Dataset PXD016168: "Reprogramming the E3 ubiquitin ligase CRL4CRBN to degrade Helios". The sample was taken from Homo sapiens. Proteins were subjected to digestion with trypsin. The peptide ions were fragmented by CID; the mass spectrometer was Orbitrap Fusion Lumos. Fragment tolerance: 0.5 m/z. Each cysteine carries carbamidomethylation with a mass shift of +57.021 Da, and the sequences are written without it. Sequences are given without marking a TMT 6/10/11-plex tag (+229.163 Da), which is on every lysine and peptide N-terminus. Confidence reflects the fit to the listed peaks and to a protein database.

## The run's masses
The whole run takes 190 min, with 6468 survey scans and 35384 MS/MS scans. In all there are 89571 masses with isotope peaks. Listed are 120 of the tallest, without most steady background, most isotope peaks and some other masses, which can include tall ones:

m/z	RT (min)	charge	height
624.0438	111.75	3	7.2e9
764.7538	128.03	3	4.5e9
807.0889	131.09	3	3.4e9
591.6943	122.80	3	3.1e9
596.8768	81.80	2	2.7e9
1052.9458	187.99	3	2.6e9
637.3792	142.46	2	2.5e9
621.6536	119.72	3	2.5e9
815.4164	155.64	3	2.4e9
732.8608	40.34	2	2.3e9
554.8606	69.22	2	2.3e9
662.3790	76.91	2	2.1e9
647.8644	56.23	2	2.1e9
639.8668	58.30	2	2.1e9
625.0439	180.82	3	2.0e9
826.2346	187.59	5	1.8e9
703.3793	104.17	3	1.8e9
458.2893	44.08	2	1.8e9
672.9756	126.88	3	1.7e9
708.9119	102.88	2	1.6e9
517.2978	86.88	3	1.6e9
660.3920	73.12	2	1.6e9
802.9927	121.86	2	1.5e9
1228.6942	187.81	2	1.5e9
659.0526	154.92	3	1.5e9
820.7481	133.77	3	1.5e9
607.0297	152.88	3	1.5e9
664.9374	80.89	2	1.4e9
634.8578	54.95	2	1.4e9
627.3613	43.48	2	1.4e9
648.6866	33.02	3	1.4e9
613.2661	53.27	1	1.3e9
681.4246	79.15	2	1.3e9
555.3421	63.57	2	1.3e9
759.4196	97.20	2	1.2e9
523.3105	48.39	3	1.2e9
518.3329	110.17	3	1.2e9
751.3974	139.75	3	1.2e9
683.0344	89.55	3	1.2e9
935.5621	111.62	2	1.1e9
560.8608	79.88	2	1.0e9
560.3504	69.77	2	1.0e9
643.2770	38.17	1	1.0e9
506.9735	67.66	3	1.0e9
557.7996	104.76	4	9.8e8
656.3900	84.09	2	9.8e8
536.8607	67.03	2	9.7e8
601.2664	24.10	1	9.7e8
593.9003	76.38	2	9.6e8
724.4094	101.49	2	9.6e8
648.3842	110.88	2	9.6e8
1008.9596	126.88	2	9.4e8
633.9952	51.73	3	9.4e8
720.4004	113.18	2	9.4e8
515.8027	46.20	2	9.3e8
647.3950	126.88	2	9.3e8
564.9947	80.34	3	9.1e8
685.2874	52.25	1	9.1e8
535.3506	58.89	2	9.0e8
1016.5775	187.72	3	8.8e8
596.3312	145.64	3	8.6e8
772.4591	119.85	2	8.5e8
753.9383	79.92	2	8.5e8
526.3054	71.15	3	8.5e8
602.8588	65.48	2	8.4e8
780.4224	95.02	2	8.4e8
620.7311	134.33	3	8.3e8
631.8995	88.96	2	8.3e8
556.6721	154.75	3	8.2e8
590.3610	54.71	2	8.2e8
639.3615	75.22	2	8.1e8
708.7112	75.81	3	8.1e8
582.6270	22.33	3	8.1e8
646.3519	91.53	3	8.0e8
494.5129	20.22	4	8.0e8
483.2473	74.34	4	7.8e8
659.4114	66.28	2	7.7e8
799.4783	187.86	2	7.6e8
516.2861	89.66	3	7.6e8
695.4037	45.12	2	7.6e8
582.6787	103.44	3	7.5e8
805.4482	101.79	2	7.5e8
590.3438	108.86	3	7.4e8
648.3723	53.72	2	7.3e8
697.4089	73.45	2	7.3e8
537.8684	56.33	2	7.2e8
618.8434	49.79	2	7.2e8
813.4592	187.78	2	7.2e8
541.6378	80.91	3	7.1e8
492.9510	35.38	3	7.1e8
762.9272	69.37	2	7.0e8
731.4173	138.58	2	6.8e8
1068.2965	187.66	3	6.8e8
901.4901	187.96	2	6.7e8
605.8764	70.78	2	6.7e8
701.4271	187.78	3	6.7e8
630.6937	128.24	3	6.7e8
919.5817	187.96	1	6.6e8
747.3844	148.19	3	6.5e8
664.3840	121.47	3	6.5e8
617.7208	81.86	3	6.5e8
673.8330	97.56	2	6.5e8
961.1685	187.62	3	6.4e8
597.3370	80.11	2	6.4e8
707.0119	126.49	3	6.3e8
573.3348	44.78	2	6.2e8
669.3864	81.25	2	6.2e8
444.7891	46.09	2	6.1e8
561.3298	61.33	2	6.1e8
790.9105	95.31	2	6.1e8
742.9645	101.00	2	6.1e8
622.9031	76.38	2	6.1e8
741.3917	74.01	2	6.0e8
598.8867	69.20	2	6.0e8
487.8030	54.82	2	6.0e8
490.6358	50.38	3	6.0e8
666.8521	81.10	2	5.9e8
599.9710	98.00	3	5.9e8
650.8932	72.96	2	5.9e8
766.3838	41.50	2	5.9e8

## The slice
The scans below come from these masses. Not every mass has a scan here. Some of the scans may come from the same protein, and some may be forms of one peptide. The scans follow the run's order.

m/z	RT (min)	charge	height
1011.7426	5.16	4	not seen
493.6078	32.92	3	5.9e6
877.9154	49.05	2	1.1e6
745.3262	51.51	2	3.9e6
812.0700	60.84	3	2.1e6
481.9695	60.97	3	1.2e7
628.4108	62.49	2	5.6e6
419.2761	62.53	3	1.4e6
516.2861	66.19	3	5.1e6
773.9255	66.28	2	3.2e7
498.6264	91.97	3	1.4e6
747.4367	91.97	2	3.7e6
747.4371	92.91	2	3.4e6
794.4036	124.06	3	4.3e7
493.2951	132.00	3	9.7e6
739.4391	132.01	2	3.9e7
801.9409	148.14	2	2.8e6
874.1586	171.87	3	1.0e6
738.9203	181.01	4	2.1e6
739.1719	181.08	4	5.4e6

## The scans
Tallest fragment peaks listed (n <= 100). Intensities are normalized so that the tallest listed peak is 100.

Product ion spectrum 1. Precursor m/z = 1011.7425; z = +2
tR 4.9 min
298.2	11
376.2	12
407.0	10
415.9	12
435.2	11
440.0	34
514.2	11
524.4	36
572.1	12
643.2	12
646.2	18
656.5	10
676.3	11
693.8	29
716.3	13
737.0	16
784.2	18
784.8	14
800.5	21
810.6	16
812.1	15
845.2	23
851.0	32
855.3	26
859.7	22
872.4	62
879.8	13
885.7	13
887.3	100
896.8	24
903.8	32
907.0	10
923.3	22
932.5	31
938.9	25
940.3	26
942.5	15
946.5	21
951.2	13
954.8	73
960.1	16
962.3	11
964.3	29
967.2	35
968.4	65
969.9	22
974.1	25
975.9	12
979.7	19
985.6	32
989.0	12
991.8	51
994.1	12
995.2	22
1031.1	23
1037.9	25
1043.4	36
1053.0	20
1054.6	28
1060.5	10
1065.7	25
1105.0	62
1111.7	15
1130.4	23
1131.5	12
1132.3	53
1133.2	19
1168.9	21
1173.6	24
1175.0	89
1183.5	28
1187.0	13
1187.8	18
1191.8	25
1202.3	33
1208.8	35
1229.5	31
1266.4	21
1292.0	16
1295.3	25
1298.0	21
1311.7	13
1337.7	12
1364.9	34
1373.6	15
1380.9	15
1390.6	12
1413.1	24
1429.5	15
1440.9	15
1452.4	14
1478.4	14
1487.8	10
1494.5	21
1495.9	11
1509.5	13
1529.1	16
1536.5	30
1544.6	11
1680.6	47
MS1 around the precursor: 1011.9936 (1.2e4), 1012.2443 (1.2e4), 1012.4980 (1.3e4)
Labelled peaks: no assignments
Proposed peptide: no confident match

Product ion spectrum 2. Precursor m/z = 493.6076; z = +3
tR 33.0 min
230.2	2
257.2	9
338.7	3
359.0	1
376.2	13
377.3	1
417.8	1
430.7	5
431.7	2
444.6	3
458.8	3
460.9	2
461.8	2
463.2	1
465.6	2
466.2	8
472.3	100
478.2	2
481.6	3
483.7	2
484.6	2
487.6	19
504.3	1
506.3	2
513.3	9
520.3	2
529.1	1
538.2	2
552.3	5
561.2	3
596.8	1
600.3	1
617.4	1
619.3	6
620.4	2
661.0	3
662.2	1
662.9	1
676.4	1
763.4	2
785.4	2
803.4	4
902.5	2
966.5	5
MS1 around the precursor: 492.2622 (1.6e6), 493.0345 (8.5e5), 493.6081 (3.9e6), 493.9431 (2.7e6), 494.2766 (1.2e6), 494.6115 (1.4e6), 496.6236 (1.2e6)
Labelled peaks:
y1 +K 376.2
y2 +H 513.3
y2(2+) 257.2
y3(2+) +Y 338.7
y4 +S 763.4
y5(2+) +P 430.7
b2 +EM[Oxidation] 506.3
b3 +L 619.3
b5 +PS 803.4
b6 +Y 966.5
y1 13C 377.3
b3 13C 620.4
Proposed peptide: EM[Oxidation]LPSYHK
Match confidence: 99%

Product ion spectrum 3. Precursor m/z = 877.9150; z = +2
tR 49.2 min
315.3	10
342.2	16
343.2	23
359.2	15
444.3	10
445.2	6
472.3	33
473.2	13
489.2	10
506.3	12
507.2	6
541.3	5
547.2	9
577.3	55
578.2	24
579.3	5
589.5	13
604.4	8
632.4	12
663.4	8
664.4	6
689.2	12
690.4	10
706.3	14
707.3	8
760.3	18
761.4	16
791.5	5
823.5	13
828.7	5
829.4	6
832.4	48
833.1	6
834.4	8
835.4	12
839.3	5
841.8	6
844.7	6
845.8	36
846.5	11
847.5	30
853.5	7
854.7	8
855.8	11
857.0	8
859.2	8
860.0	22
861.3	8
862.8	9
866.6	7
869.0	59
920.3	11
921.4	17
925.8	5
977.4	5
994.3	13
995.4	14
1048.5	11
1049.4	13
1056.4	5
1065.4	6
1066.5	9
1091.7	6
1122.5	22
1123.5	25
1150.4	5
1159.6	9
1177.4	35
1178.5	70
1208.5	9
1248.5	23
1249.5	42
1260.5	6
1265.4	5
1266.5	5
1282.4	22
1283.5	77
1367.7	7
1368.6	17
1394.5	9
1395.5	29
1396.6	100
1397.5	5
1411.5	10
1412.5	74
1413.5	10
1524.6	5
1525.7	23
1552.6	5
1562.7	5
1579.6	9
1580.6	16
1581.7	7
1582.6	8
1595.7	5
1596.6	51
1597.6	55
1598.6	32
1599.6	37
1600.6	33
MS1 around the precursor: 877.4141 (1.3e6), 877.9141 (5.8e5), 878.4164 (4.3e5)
Labelled peaks:
y3 +PSR 359.2
y4 +F 506.3
y5 +A 577.3
y6 +E 706.3
y7 +Q 834.4
y8 +C 994.3
y9 +A 1065.4
y10 +G 1122.5
y11 +C 1282.4
y12 +E 1411.5
b1 +L 343.2
b2 +E 472.3
b3 +C 632.4
b4 +G 689.2
b5 +A 760.3
b6 +C 920.3
b7 +Q 1048.5
b8 +E 1177.4
b9 +A 1248.5
b10 +F 1395.5
b12 +PS 1579.6
y3-NH3 342.2
y8-NH3 977.4
y11-NH3 1265.4
y12-NH3 1394.5
b8-H2O 1159.6
b12-NH3 1562.7
a1 315.3
a2 444.3
a3 604.4
a10 1367.7
b2 13C 473.2
y5 13C 578.2
y6 13C 707.3
y11-NH3 13C 1266.5
Proposed peptide: LECGACQEAFPSR picked at isotope +1
Match confidence: 65%
Also possible: LECGACQ[Deamidated]EAFPSR, 35%
The 1 Da shift has two readings: isotope or deamidation.

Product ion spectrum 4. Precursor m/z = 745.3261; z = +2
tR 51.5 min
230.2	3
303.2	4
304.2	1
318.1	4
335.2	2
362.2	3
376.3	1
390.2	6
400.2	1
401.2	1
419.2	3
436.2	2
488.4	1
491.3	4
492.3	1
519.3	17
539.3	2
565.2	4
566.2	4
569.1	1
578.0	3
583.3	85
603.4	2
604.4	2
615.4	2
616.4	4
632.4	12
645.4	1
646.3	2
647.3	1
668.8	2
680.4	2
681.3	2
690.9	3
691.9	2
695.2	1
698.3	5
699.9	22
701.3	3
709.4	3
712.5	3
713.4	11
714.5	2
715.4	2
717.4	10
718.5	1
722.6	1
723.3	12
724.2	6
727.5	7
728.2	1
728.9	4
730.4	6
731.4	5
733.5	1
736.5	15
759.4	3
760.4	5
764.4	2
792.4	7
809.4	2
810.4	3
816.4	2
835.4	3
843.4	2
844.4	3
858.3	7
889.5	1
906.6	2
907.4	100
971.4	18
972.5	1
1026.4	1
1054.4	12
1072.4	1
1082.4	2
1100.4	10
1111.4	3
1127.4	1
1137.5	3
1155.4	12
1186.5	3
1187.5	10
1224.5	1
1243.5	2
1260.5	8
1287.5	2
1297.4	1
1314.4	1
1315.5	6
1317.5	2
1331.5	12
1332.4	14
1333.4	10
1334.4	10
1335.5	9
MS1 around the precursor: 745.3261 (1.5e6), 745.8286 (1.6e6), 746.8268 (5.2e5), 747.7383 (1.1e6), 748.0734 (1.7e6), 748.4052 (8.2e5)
Labelled peaks:
y2 +CR 335.2
y4 +FT 583.3
y5 +D 698.3
y6 +C 858.3
y7 +L 971.4
y8 +E 1100.4
b1 +C 390.2
b2 +E 519.3
b3 +L 632.4
b4 +C 792.4
b5 +D 907.4
b6 +F 1054.4
b7 +T 1155.4
b8 +C 1315.5
y2-NH3 318.1
y3-NH3 419.2
y4-H2O 565.2
y4-NH3 566.2
b7-H2O 1137.5
a1 362.2
a2 491.3
a4 764.4
parent-H2O(2+) 736.5
y7 13C 972.5
Proposed peptide: CELCDFTCR
Match confidence: 99%

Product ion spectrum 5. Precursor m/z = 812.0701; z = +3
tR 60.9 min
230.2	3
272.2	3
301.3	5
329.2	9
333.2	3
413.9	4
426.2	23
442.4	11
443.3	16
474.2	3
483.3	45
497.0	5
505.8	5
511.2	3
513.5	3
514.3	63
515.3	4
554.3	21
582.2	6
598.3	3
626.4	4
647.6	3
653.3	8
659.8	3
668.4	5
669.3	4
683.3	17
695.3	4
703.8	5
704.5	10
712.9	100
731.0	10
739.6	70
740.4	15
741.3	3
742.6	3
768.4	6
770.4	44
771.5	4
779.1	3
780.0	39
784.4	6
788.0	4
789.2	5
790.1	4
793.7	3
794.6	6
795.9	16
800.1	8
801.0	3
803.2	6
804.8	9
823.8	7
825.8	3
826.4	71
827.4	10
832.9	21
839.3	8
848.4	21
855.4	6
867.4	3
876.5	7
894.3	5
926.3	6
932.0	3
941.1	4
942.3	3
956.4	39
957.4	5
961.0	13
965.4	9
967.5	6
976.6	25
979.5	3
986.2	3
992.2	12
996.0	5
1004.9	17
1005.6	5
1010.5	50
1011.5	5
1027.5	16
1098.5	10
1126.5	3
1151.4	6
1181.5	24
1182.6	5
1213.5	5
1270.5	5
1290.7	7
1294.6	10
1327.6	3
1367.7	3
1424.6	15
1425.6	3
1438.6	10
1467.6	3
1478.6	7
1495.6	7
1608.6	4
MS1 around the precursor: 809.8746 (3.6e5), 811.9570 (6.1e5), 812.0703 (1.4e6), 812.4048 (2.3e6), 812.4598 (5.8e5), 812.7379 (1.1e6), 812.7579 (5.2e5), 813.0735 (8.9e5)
Labelled peaks:
y2 +PR 272.2
y3 +G 329.2
y4 +P 426.2
y5 +G 483.3
y6 +A 554.3
y7 +E 683.3
y8 +S 770.4
y9 +W 956.4
y10 +A 1027.5
y11 +A 1098.5
y12 +D 1213.5
y13 +G 1270.5
y14 +G 1327.6
y15 +P 1424.6
y15(2+) 712.9
y17 +PS 1608.6
y17(2+) 804.8
y18(2+) +S 848.4
y21(2+) +PGA 961.0
b1 +A 301.3
b3 +AA 443.3
b4 +A 514.3
b6 +PG 668.4
b8 +AS 826.4
b10 +PS 1010.5
b15(2+) 704.5
b16 +A 1478.6
b17(2+) +W 832.9
b18(2+) +S 876.5
b19(2+) +E 941.1
b20(2+) +A 976.6
b21(2+) +G 1004.9
y17-H2O(2+) 795.9
b16-H2O(2+) 731.0
b16(2+) or b7 739.6
b4 13C 515.3
y8 13C 771.5
b8 13C 827.4
y9 13C 957.4
b10 13C 1011.5
y15 13C 1425.6
Proposed peptide: AAAAPGASPSPGGDAAWSEAGPGPR
Match confidence: 99%

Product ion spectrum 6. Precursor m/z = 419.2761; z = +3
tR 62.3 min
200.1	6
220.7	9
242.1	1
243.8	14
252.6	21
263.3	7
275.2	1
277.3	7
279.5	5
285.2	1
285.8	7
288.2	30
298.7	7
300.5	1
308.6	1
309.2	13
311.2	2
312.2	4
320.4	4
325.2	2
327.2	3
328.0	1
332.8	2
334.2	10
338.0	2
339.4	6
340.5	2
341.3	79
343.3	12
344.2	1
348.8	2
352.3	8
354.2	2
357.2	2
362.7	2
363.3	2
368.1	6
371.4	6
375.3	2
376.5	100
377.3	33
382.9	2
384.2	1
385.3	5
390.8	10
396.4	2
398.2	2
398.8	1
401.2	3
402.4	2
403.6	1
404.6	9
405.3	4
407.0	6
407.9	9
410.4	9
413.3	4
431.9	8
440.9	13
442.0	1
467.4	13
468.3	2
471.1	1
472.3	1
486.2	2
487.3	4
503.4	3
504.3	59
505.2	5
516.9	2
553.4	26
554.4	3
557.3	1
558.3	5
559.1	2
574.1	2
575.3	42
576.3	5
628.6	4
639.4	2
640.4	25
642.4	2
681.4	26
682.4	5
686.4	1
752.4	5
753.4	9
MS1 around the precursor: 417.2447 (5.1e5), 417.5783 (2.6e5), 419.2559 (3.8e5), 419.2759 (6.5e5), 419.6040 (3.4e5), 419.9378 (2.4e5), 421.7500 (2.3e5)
Labelled peaks:
y2 +QK 504.3
y2(2+) 252.6
y3 +A 575.3
y3(2+) 288.2
y4(2+) +Q 352.3
b1 +I 343.3
b2(2+) +P 220.7
b3 +L 553.4
b4 +Q 681.4
b4(2+) 341.3
b5 +A 752.4
b6(2+) +Q 440.9
y2-NH3 487.3
y3-NH3 558.3
b5(2+) or y1 376.5
y2 13C 505.2
b3 13C 554.4
y3 13C 576.3
b4 13C 682.4
Proposed peptide: IPLQAQK
Match confidence: 99%

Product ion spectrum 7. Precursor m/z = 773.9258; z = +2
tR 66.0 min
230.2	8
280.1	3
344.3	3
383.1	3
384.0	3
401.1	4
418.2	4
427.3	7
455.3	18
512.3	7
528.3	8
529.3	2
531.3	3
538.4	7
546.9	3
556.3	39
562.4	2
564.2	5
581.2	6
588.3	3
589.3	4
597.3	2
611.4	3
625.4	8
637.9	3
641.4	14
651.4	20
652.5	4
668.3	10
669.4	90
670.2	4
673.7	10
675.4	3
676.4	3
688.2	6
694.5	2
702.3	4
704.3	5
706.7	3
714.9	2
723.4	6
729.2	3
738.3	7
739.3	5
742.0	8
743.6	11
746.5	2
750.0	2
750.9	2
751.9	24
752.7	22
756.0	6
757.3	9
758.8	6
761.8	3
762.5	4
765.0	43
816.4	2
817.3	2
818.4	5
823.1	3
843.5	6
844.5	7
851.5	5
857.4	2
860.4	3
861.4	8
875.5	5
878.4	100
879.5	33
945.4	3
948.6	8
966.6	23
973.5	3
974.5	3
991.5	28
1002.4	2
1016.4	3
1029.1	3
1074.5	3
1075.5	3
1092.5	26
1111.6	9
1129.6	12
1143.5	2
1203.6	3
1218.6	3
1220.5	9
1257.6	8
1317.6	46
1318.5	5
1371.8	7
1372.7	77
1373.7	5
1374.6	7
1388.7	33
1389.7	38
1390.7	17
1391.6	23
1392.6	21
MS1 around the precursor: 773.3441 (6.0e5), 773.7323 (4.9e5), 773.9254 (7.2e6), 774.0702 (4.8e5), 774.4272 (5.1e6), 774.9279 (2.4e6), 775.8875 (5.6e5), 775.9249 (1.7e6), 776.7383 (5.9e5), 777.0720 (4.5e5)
Labelled peaks:
y3 +QDR 418.2
y4 +Y 581.2
y5 +S 668.3
y7 +PL 878.4
y8 +L 991.5
y9 +T 1092.5
y10 +Q 1220.5
b2 +PQ 455.3
b3 +T 556.3
b4 +L 669.4
b7 +PLS 966.6
b8 +Y 1129.6
b9 +Q 1257.6
b10 +D 1372.7
y3-NH3 401.1
y4-NH3 564.2
y7-H2O 860.4
y7-NH3 861.4
y8-H2O 973.5
y9-H2O 1074.5
y9-NH3 1075.5
y10-NH3 1203.6
b3-H2O 538.4
b4-H2O 651.4
b7-H2O 948.6
b8-H2O 1111.6
a2 427.3
a3 528.3
a4 641.4
a6 851.5
parent-H2O(2+) 765.0
b10 13C 1373.7
Proposed peptide: PQTLPLSYQDR
Match confidence: 99%

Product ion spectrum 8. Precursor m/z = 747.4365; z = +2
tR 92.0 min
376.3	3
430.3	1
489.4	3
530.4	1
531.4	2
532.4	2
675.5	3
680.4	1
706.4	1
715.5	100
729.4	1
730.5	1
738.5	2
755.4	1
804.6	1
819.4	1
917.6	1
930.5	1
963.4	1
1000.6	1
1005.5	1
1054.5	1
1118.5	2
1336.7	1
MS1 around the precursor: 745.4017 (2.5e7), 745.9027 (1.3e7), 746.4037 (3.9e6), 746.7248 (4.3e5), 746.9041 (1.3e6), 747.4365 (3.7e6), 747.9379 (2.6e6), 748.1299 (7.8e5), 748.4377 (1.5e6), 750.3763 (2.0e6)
Labelled peaks:
y1 +K 376.3
y2 +I 489.4
y4 +SV 675.5
b2 +AE 430.3
b5 +M[Oxidation]LE 819.4
parent-H2O(2+) 738.5
Proposed peptide: AEM[Oxidation]LESVIK
Match confidence: 90%

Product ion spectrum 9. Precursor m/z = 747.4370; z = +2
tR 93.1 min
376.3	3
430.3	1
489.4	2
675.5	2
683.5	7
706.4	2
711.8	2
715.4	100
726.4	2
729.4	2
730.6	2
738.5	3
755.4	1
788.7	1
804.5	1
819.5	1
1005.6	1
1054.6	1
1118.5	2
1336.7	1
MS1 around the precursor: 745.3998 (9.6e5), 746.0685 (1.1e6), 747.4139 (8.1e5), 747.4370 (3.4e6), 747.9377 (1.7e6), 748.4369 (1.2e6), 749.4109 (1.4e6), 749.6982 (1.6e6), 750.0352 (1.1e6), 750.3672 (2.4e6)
The same precursor as scan 8. Shared peaks include that scan's b2, b5, y1, y2 and y4.
Labelled peaks:
y1 +K 376.3
y2 +I 489.4
y4 +SV 675.5
b2 +AE 430.3
b5 +M[Oxidation]LE 819.5
b7 +SV 1005.6
parent-H2O(2+) 738.5
Proposed peptide: AEM[Oxidation]LESVIK
Match confidence: 90%

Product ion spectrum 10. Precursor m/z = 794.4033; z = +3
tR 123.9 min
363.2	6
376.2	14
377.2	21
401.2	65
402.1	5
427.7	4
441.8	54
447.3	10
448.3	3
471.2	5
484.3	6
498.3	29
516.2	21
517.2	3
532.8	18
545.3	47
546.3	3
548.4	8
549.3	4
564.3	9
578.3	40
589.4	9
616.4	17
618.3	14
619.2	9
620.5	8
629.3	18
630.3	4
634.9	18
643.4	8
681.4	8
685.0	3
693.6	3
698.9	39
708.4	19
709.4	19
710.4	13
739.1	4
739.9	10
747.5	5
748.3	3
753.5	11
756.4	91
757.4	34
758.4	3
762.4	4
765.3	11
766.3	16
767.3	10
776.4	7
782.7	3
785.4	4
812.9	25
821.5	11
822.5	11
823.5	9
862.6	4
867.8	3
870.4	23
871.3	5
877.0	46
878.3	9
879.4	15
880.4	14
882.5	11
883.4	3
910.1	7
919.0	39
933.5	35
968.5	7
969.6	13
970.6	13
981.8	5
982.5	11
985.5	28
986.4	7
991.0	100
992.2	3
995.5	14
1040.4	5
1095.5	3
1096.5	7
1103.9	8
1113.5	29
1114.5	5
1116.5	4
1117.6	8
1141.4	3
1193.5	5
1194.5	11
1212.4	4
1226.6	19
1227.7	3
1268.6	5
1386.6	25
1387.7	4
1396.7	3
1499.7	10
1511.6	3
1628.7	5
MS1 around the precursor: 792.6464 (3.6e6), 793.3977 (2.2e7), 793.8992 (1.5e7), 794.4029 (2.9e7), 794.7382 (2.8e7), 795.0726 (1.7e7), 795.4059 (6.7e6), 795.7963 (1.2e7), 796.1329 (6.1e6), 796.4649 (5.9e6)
Labelled peaks:
y3 +PER 401.2
y4 +D 516.2
y5 +L 629.3
y6 +Q 757.4
y7 +I 870.4
y8 +D 985.5
y9 +Q 1113.5
y10 +L 1226.6
y11 +C 1386.6
y12 +I 1499.7
y13 +E 1628.7
y14(3+) +H 589.4
y15(2+) +A 919.0
b3 +SLD 545.3
b4 +A 616.4
b5 +H 753.5
b5(2+) 377.2
b6 +E 882.5
b6(2+) 441.8
b7 +I 995.5
b8(2+) +C 578.3
b9 +L 1268.6
b9(2+) 634.9
b10 +Q 1396.7
b10(2+) 698.9
b11 +D 1511.6
b11(2+) 756.4
b12(2+) +I 812.9
b13(2+) +Q 877.0
b14(2+) +L 933.5
b15(2+) +D 991.0
y8-NH3 968.5
y9-NH3 1096.5
b7(2+) or y4-H2O 498.3
y3 13C 402.1
y4 13C 517.2
b3 13C 546.3
y5 13C 630.3
y6 13C 758.4
y7 13C 871.3
y8 13C 986.4
y9 13C 1114.5
y10 13C 1227.7
y11 13C 1387.7
Proposed peptide: SLDAHEICLQDIQLDPER
Match confidence: 99%

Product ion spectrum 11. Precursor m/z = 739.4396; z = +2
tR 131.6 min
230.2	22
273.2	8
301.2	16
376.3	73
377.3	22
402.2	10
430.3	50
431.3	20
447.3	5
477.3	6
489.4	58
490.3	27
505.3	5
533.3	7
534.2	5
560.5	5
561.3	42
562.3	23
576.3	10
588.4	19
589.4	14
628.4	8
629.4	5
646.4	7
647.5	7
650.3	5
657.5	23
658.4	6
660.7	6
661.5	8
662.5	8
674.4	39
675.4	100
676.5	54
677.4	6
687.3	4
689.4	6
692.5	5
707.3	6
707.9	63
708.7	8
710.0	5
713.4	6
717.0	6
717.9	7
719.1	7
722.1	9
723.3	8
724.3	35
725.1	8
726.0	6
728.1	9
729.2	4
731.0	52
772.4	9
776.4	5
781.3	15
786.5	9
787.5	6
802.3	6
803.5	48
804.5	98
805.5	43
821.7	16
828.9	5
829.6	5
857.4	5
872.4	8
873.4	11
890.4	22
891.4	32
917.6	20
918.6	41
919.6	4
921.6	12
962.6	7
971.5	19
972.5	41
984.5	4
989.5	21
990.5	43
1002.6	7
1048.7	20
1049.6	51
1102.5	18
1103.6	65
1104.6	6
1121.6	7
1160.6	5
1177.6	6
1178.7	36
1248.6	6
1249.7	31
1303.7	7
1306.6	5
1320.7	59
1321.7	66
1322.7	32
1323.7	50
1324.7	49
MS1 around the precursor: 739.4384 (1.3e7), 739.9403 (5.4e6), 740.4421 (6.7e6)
Relative to scan 8, the neutral mass is about 15.99 Da lighter. The peaks in common include that scan's b2, y1, y2 and y4. Moved by the same mass: that scan's b5 to 803.5.
Labelled peaks:
y1 +K 376.3
y2 +I 489.4
y3 +V 588.4
y4 +S 675.4
y5 +E 804.5
y6 +L 917.6
y7 +M 1048.7
y8 +E 1177.6
b1 +A 301.2
b2 +E 430.3
b3 +M 561.3
b4 +L 674.4
b5 +E 803.5
b6 +S 890.4
b7 +V 989.5
b8 +I 1102.5
y4-H2O 657.5
y5-H2O 786.5
y8-NH3 1160.6
b6-H2O 872.4
b7-H2O 971.5
a1 273.2
a2 402.2
a3 533.3
a4 646.4
y1 13C 377.3
b2 13C 431.3
y4 13C 676.5
y5 13C 805.5
Proposed peptide: AEMLESVIK
Match confidence: 99%

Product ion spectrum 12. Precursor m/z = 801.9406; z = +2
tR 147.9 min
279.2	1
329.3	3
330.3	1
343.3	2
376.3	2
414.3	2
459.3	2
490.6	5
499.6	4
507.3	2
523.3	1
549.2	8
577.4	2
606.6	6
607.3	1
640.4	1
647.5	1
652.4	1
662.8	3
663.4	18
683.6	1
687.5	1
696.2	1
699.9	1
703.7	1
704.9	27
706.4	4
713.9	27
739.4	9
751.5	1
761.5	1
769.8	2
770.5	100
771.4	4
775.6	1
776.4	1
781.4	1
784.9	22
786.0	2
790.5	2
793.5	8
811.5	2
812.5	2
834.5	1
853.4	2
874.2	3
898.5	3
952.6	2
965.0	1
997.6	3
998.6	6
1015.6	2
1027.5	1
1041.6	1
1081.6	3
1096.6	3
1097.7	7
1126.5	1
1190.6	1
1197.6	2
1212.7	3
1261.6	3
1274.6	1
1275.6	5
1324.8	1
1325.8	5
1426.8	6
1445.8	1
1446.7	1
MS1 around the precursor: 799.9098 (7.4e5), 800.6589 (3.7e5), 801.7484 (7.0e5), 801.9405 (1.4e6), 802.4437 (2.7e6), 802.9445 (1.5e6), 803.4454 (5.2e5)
Labelled peaks: no assignments
Proposed peptide: not identified

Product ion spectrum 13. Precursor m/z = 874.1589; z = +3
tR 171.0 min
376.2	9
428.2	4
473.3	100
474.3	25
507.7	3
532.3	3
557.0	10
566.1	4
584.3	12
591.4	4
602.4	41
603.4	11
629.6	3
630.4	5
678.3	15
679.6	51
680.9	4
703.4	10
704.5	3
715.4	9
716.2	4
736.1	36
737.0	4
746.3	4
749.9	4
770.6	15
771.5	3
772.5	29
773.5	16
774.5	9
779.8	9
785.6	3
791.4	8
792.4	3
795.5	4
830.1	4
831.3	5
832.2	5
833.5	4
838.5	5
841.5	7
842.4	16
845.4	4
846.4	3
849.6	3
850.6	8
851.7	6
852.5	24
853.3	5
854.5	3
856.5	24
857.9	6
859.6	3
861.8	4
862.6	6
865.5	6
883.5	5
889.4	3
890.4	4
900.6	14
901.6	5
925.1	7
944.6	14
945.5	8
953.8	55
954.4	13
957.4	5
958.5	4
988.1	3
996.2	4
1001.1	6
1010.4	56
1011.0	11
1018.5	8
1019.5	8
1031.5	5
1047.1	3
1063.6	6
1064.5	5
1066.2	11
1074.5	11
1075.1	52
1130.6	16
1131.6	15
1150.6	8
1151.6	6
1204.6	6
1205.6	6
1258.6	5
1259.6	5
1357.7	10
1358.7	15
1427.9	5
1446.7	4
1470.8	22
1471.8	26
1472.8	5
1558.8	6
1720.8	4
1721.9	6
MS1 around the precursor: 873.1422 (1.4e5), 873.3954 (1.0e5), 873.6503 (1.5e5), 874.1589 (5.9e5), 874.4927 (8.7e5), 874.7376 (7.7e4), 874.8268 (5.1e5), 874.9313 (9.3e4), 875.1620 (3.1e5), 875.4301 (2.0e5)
Labelled peaks:
y1 +K 376.2
y2 +P 473.3
y3 +E 602.4
y4 +I 715.4
y5 +G 772.5
y6 +Q 900.6
y7 +Y 1063.6
y7(2+) 532.3
y8 +S 1150.6
y12(2+) 795.5
b5 703.4
b8 +QLS 1031.5
b9 +V 1130.6
b10 +Q 1258.6
b11 +V 1357.7
b11(2+) 679.6
b12 +I 1470.8
b12(2+) 736.1
b13(2+) +S 779.8
b15(2+) +YQ 925.1
b16(2+) +G 953.8
b17(2+) +I 1010.4
b18(2+) +E 1074.5
y3-H2O 584.3
y6-NH3 883.5
b13-H2O(2+) 770.6
b7 or b16-H2O(2+) 944.6
y2 13C 474.3
y3 13C 603.4
b5 13C 704.5
y4 13C 716.2
y5 13C 773.5
y6 13C 901.6
y7 13C 1064.5
y8 13C 1151.6
Proposed peptide: TDGTVQLSVQVISYQGIEPK
Match confidence: 99%

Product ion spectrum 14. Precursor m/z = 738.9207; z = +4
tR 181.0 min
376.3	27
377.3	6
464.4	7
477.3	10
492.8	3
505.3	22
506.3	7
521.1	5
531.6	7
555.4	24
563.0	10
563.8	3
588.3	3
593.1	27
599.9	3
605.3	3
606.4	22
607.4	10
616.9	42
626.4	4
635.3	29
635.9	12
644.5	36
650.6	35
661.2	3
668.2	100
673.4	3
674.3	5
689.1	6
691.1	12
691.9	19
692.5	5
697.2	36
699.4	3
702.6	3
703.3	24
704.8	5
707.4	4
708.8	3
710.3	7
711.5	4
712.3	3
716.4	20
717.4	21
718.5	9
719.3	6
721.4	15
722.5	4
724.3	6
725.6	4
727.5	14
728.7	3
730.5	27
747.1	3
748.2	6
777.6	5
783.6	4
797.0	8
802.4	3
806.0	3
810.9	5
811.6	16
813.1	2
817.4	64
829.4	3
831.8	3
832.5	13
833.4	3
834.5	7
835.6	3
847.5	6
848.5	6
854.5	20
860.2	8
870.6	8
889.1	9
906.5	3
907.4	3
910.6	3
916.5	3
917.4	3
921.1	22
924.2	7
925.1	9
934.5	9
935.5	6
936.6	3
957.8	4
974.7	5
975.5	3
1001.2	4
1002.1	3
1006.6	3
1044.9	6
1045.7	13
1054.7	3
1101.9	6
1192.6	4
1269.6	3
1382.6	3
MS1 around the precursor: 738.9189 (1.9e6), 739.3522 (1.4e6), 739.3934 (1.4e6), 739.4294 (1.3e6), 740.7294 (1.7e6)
Labelled peaks:
y1 +K 376.3
y3 +TE 606.4
y5 +LQ 847.5
y6 +S 934.5
y14(2+) 817.4
b8(2+) 563.0
b12(2+) 747.1
y3-H2O 588.3
y4-H2O 716.4
y4-NH3 717.4
y6-H2O 916.5
a2 477.3
a4 727.5
y2 or b2 505.3
y3 13C 607.4
y4-NH3 13C 718.5
y6 13C 935.5
Proposed peptide: M[Oxidation]QLHGIAQPVTAVALATASLQTEK
Match confidence: 99%

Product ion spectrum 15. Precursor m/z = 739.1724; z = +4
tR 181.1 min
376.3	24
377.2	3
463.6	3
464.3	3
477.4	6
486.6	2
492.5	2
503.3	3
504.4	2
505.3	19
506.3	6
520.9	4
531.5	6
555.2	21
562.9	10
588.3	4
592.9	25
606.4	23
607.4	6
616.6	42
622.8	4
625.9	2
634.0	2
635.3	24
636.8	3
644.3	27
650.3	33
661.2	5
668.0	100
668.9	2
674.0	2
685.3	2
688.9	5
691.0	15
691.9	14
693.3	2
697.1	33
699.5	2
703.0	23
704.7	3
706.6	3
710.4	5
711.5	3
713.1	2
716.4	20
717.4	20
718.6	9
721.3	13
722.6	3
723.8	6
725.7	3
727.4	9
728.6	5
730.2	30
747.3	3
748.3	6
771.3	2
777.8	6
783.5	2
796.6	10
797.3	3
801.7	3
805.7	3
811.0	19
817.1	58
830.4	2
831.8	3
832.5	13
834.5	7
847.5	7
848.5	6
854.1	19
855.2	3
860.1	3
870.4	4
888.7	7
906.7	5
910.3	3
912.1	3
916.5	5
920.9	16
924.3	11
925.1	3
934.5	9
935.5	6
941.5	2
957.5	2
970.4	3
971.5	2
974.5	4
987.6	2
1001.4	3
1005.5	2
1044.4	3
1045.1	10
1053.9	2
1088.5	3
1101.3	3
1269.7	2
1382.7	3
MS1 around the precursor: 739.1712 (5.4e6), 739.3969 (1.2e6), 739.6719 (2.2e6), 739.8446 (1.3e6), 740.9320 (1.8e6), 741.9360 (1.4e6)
Labelled peaks:
y1 +K 376.3
y3 +TE 606.4
y5 +LQ 847.5
y6 +S 934.5
y7 +A 1005.5
b8(2+) 562.9
b13(2+) 796.6
b15(2+) +AL 888.7
b16(2+) +A 924.3
y3-H2O 588.3
y4-H2O 716.4
y6-H2O 916.5
a2 477.4
a4 727.4
y2 or b2 505.3
y14(2+) or y22(3+) 817.1
y3 13C 607.4
y6 13C 935.5
Proposed peptide: M[Oxidation]QLHGIAQPVTAVALATASLQTEK picked at isotope +1
Match confidence: 99%

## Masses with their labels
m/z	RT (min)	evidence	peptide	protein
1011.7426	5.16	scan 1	no label	-
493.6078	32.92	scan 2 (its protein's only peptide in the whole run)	EM[Oxidation]LPSYHK	NUP188 (rests on one peptide)
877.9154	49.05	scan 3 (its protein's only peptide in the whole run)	LECGACQEAFPSR picked at isotope +1 (uncertain)	ZNF142 (rests on one peptide)
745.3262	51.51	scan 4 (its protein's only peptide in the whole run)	CELCDFTCR	ZNF142 (rests on one peptide)
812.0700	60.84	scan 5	AAAAPGASPSPGGDAAWSEAGPGPR	MSH6
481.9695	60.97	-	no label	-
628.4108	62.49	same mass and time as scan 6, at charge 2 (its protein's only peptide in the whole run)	IPLQAQK	AURKA (rests on one peptide)
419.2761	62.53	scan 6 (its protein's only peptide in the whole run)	IPLQAQK	AURKA (rests on one peptide)
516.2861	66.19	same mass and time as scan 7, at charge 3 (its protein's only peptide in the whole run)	PQTLPLSYQDR	TUBGCP3 (rests on one peptide)
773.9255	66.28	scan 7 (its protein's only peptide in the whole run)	PQTLPLSYQDR	TUBGCP3 (rests on one peptide)
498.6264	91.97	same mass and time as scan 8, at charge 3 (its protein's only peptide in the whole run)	AEM[Oxidation]LESVIK	MAGEA1 (or a close relative) (rests on one peptide)
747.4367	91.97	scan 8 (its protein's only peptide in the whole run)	AEM[Oxidation]LESVIK	MAGEA1 (or a close relative) (rests on one peptide)
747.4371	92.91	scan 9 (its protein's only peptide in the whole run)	AEM[Oxidation]LESVIK	MAGEA1 (or a close relative) (rests on one peptide)
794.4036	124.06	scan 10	SLDAHEICLQDIQLDPER	GABPA
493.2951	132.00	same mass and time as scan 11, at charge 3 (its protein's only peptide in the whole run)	AEMLESVIK	MAGEA1 (or a close relative) (rests on one peptide)
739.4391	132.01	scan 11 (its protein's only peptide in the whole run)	AEMLESVIK	MAGEA1 (or a close relative) (rests on one peptide)
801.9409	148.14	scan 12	no label	-
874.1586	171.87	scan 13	TDGTVQLSVQVISYQGIEPK	GABPA
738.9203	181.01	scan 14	M[Oxidation]QLHGIAQPVTAVALATASLQTEK	GABPA
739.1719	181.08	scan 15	M[Oxidation]QLHGIAQPVTAVALATASLQTEK picked at isotope +1	GABPA

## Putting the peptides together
- Scans 3 and 4: 2 peptides of Zinc finger protein 142 (ZNF142, P52746). These scans cover residues 431-439 and 1354-1366 of its 1687 residues.
- Scans 10, 13, 14 and 15: 3 peptides of GA-binding protein alpha chain (GABPA, Q06546). These scans cover residues 62-79, 88-107 and 429-452 of its 454 residues.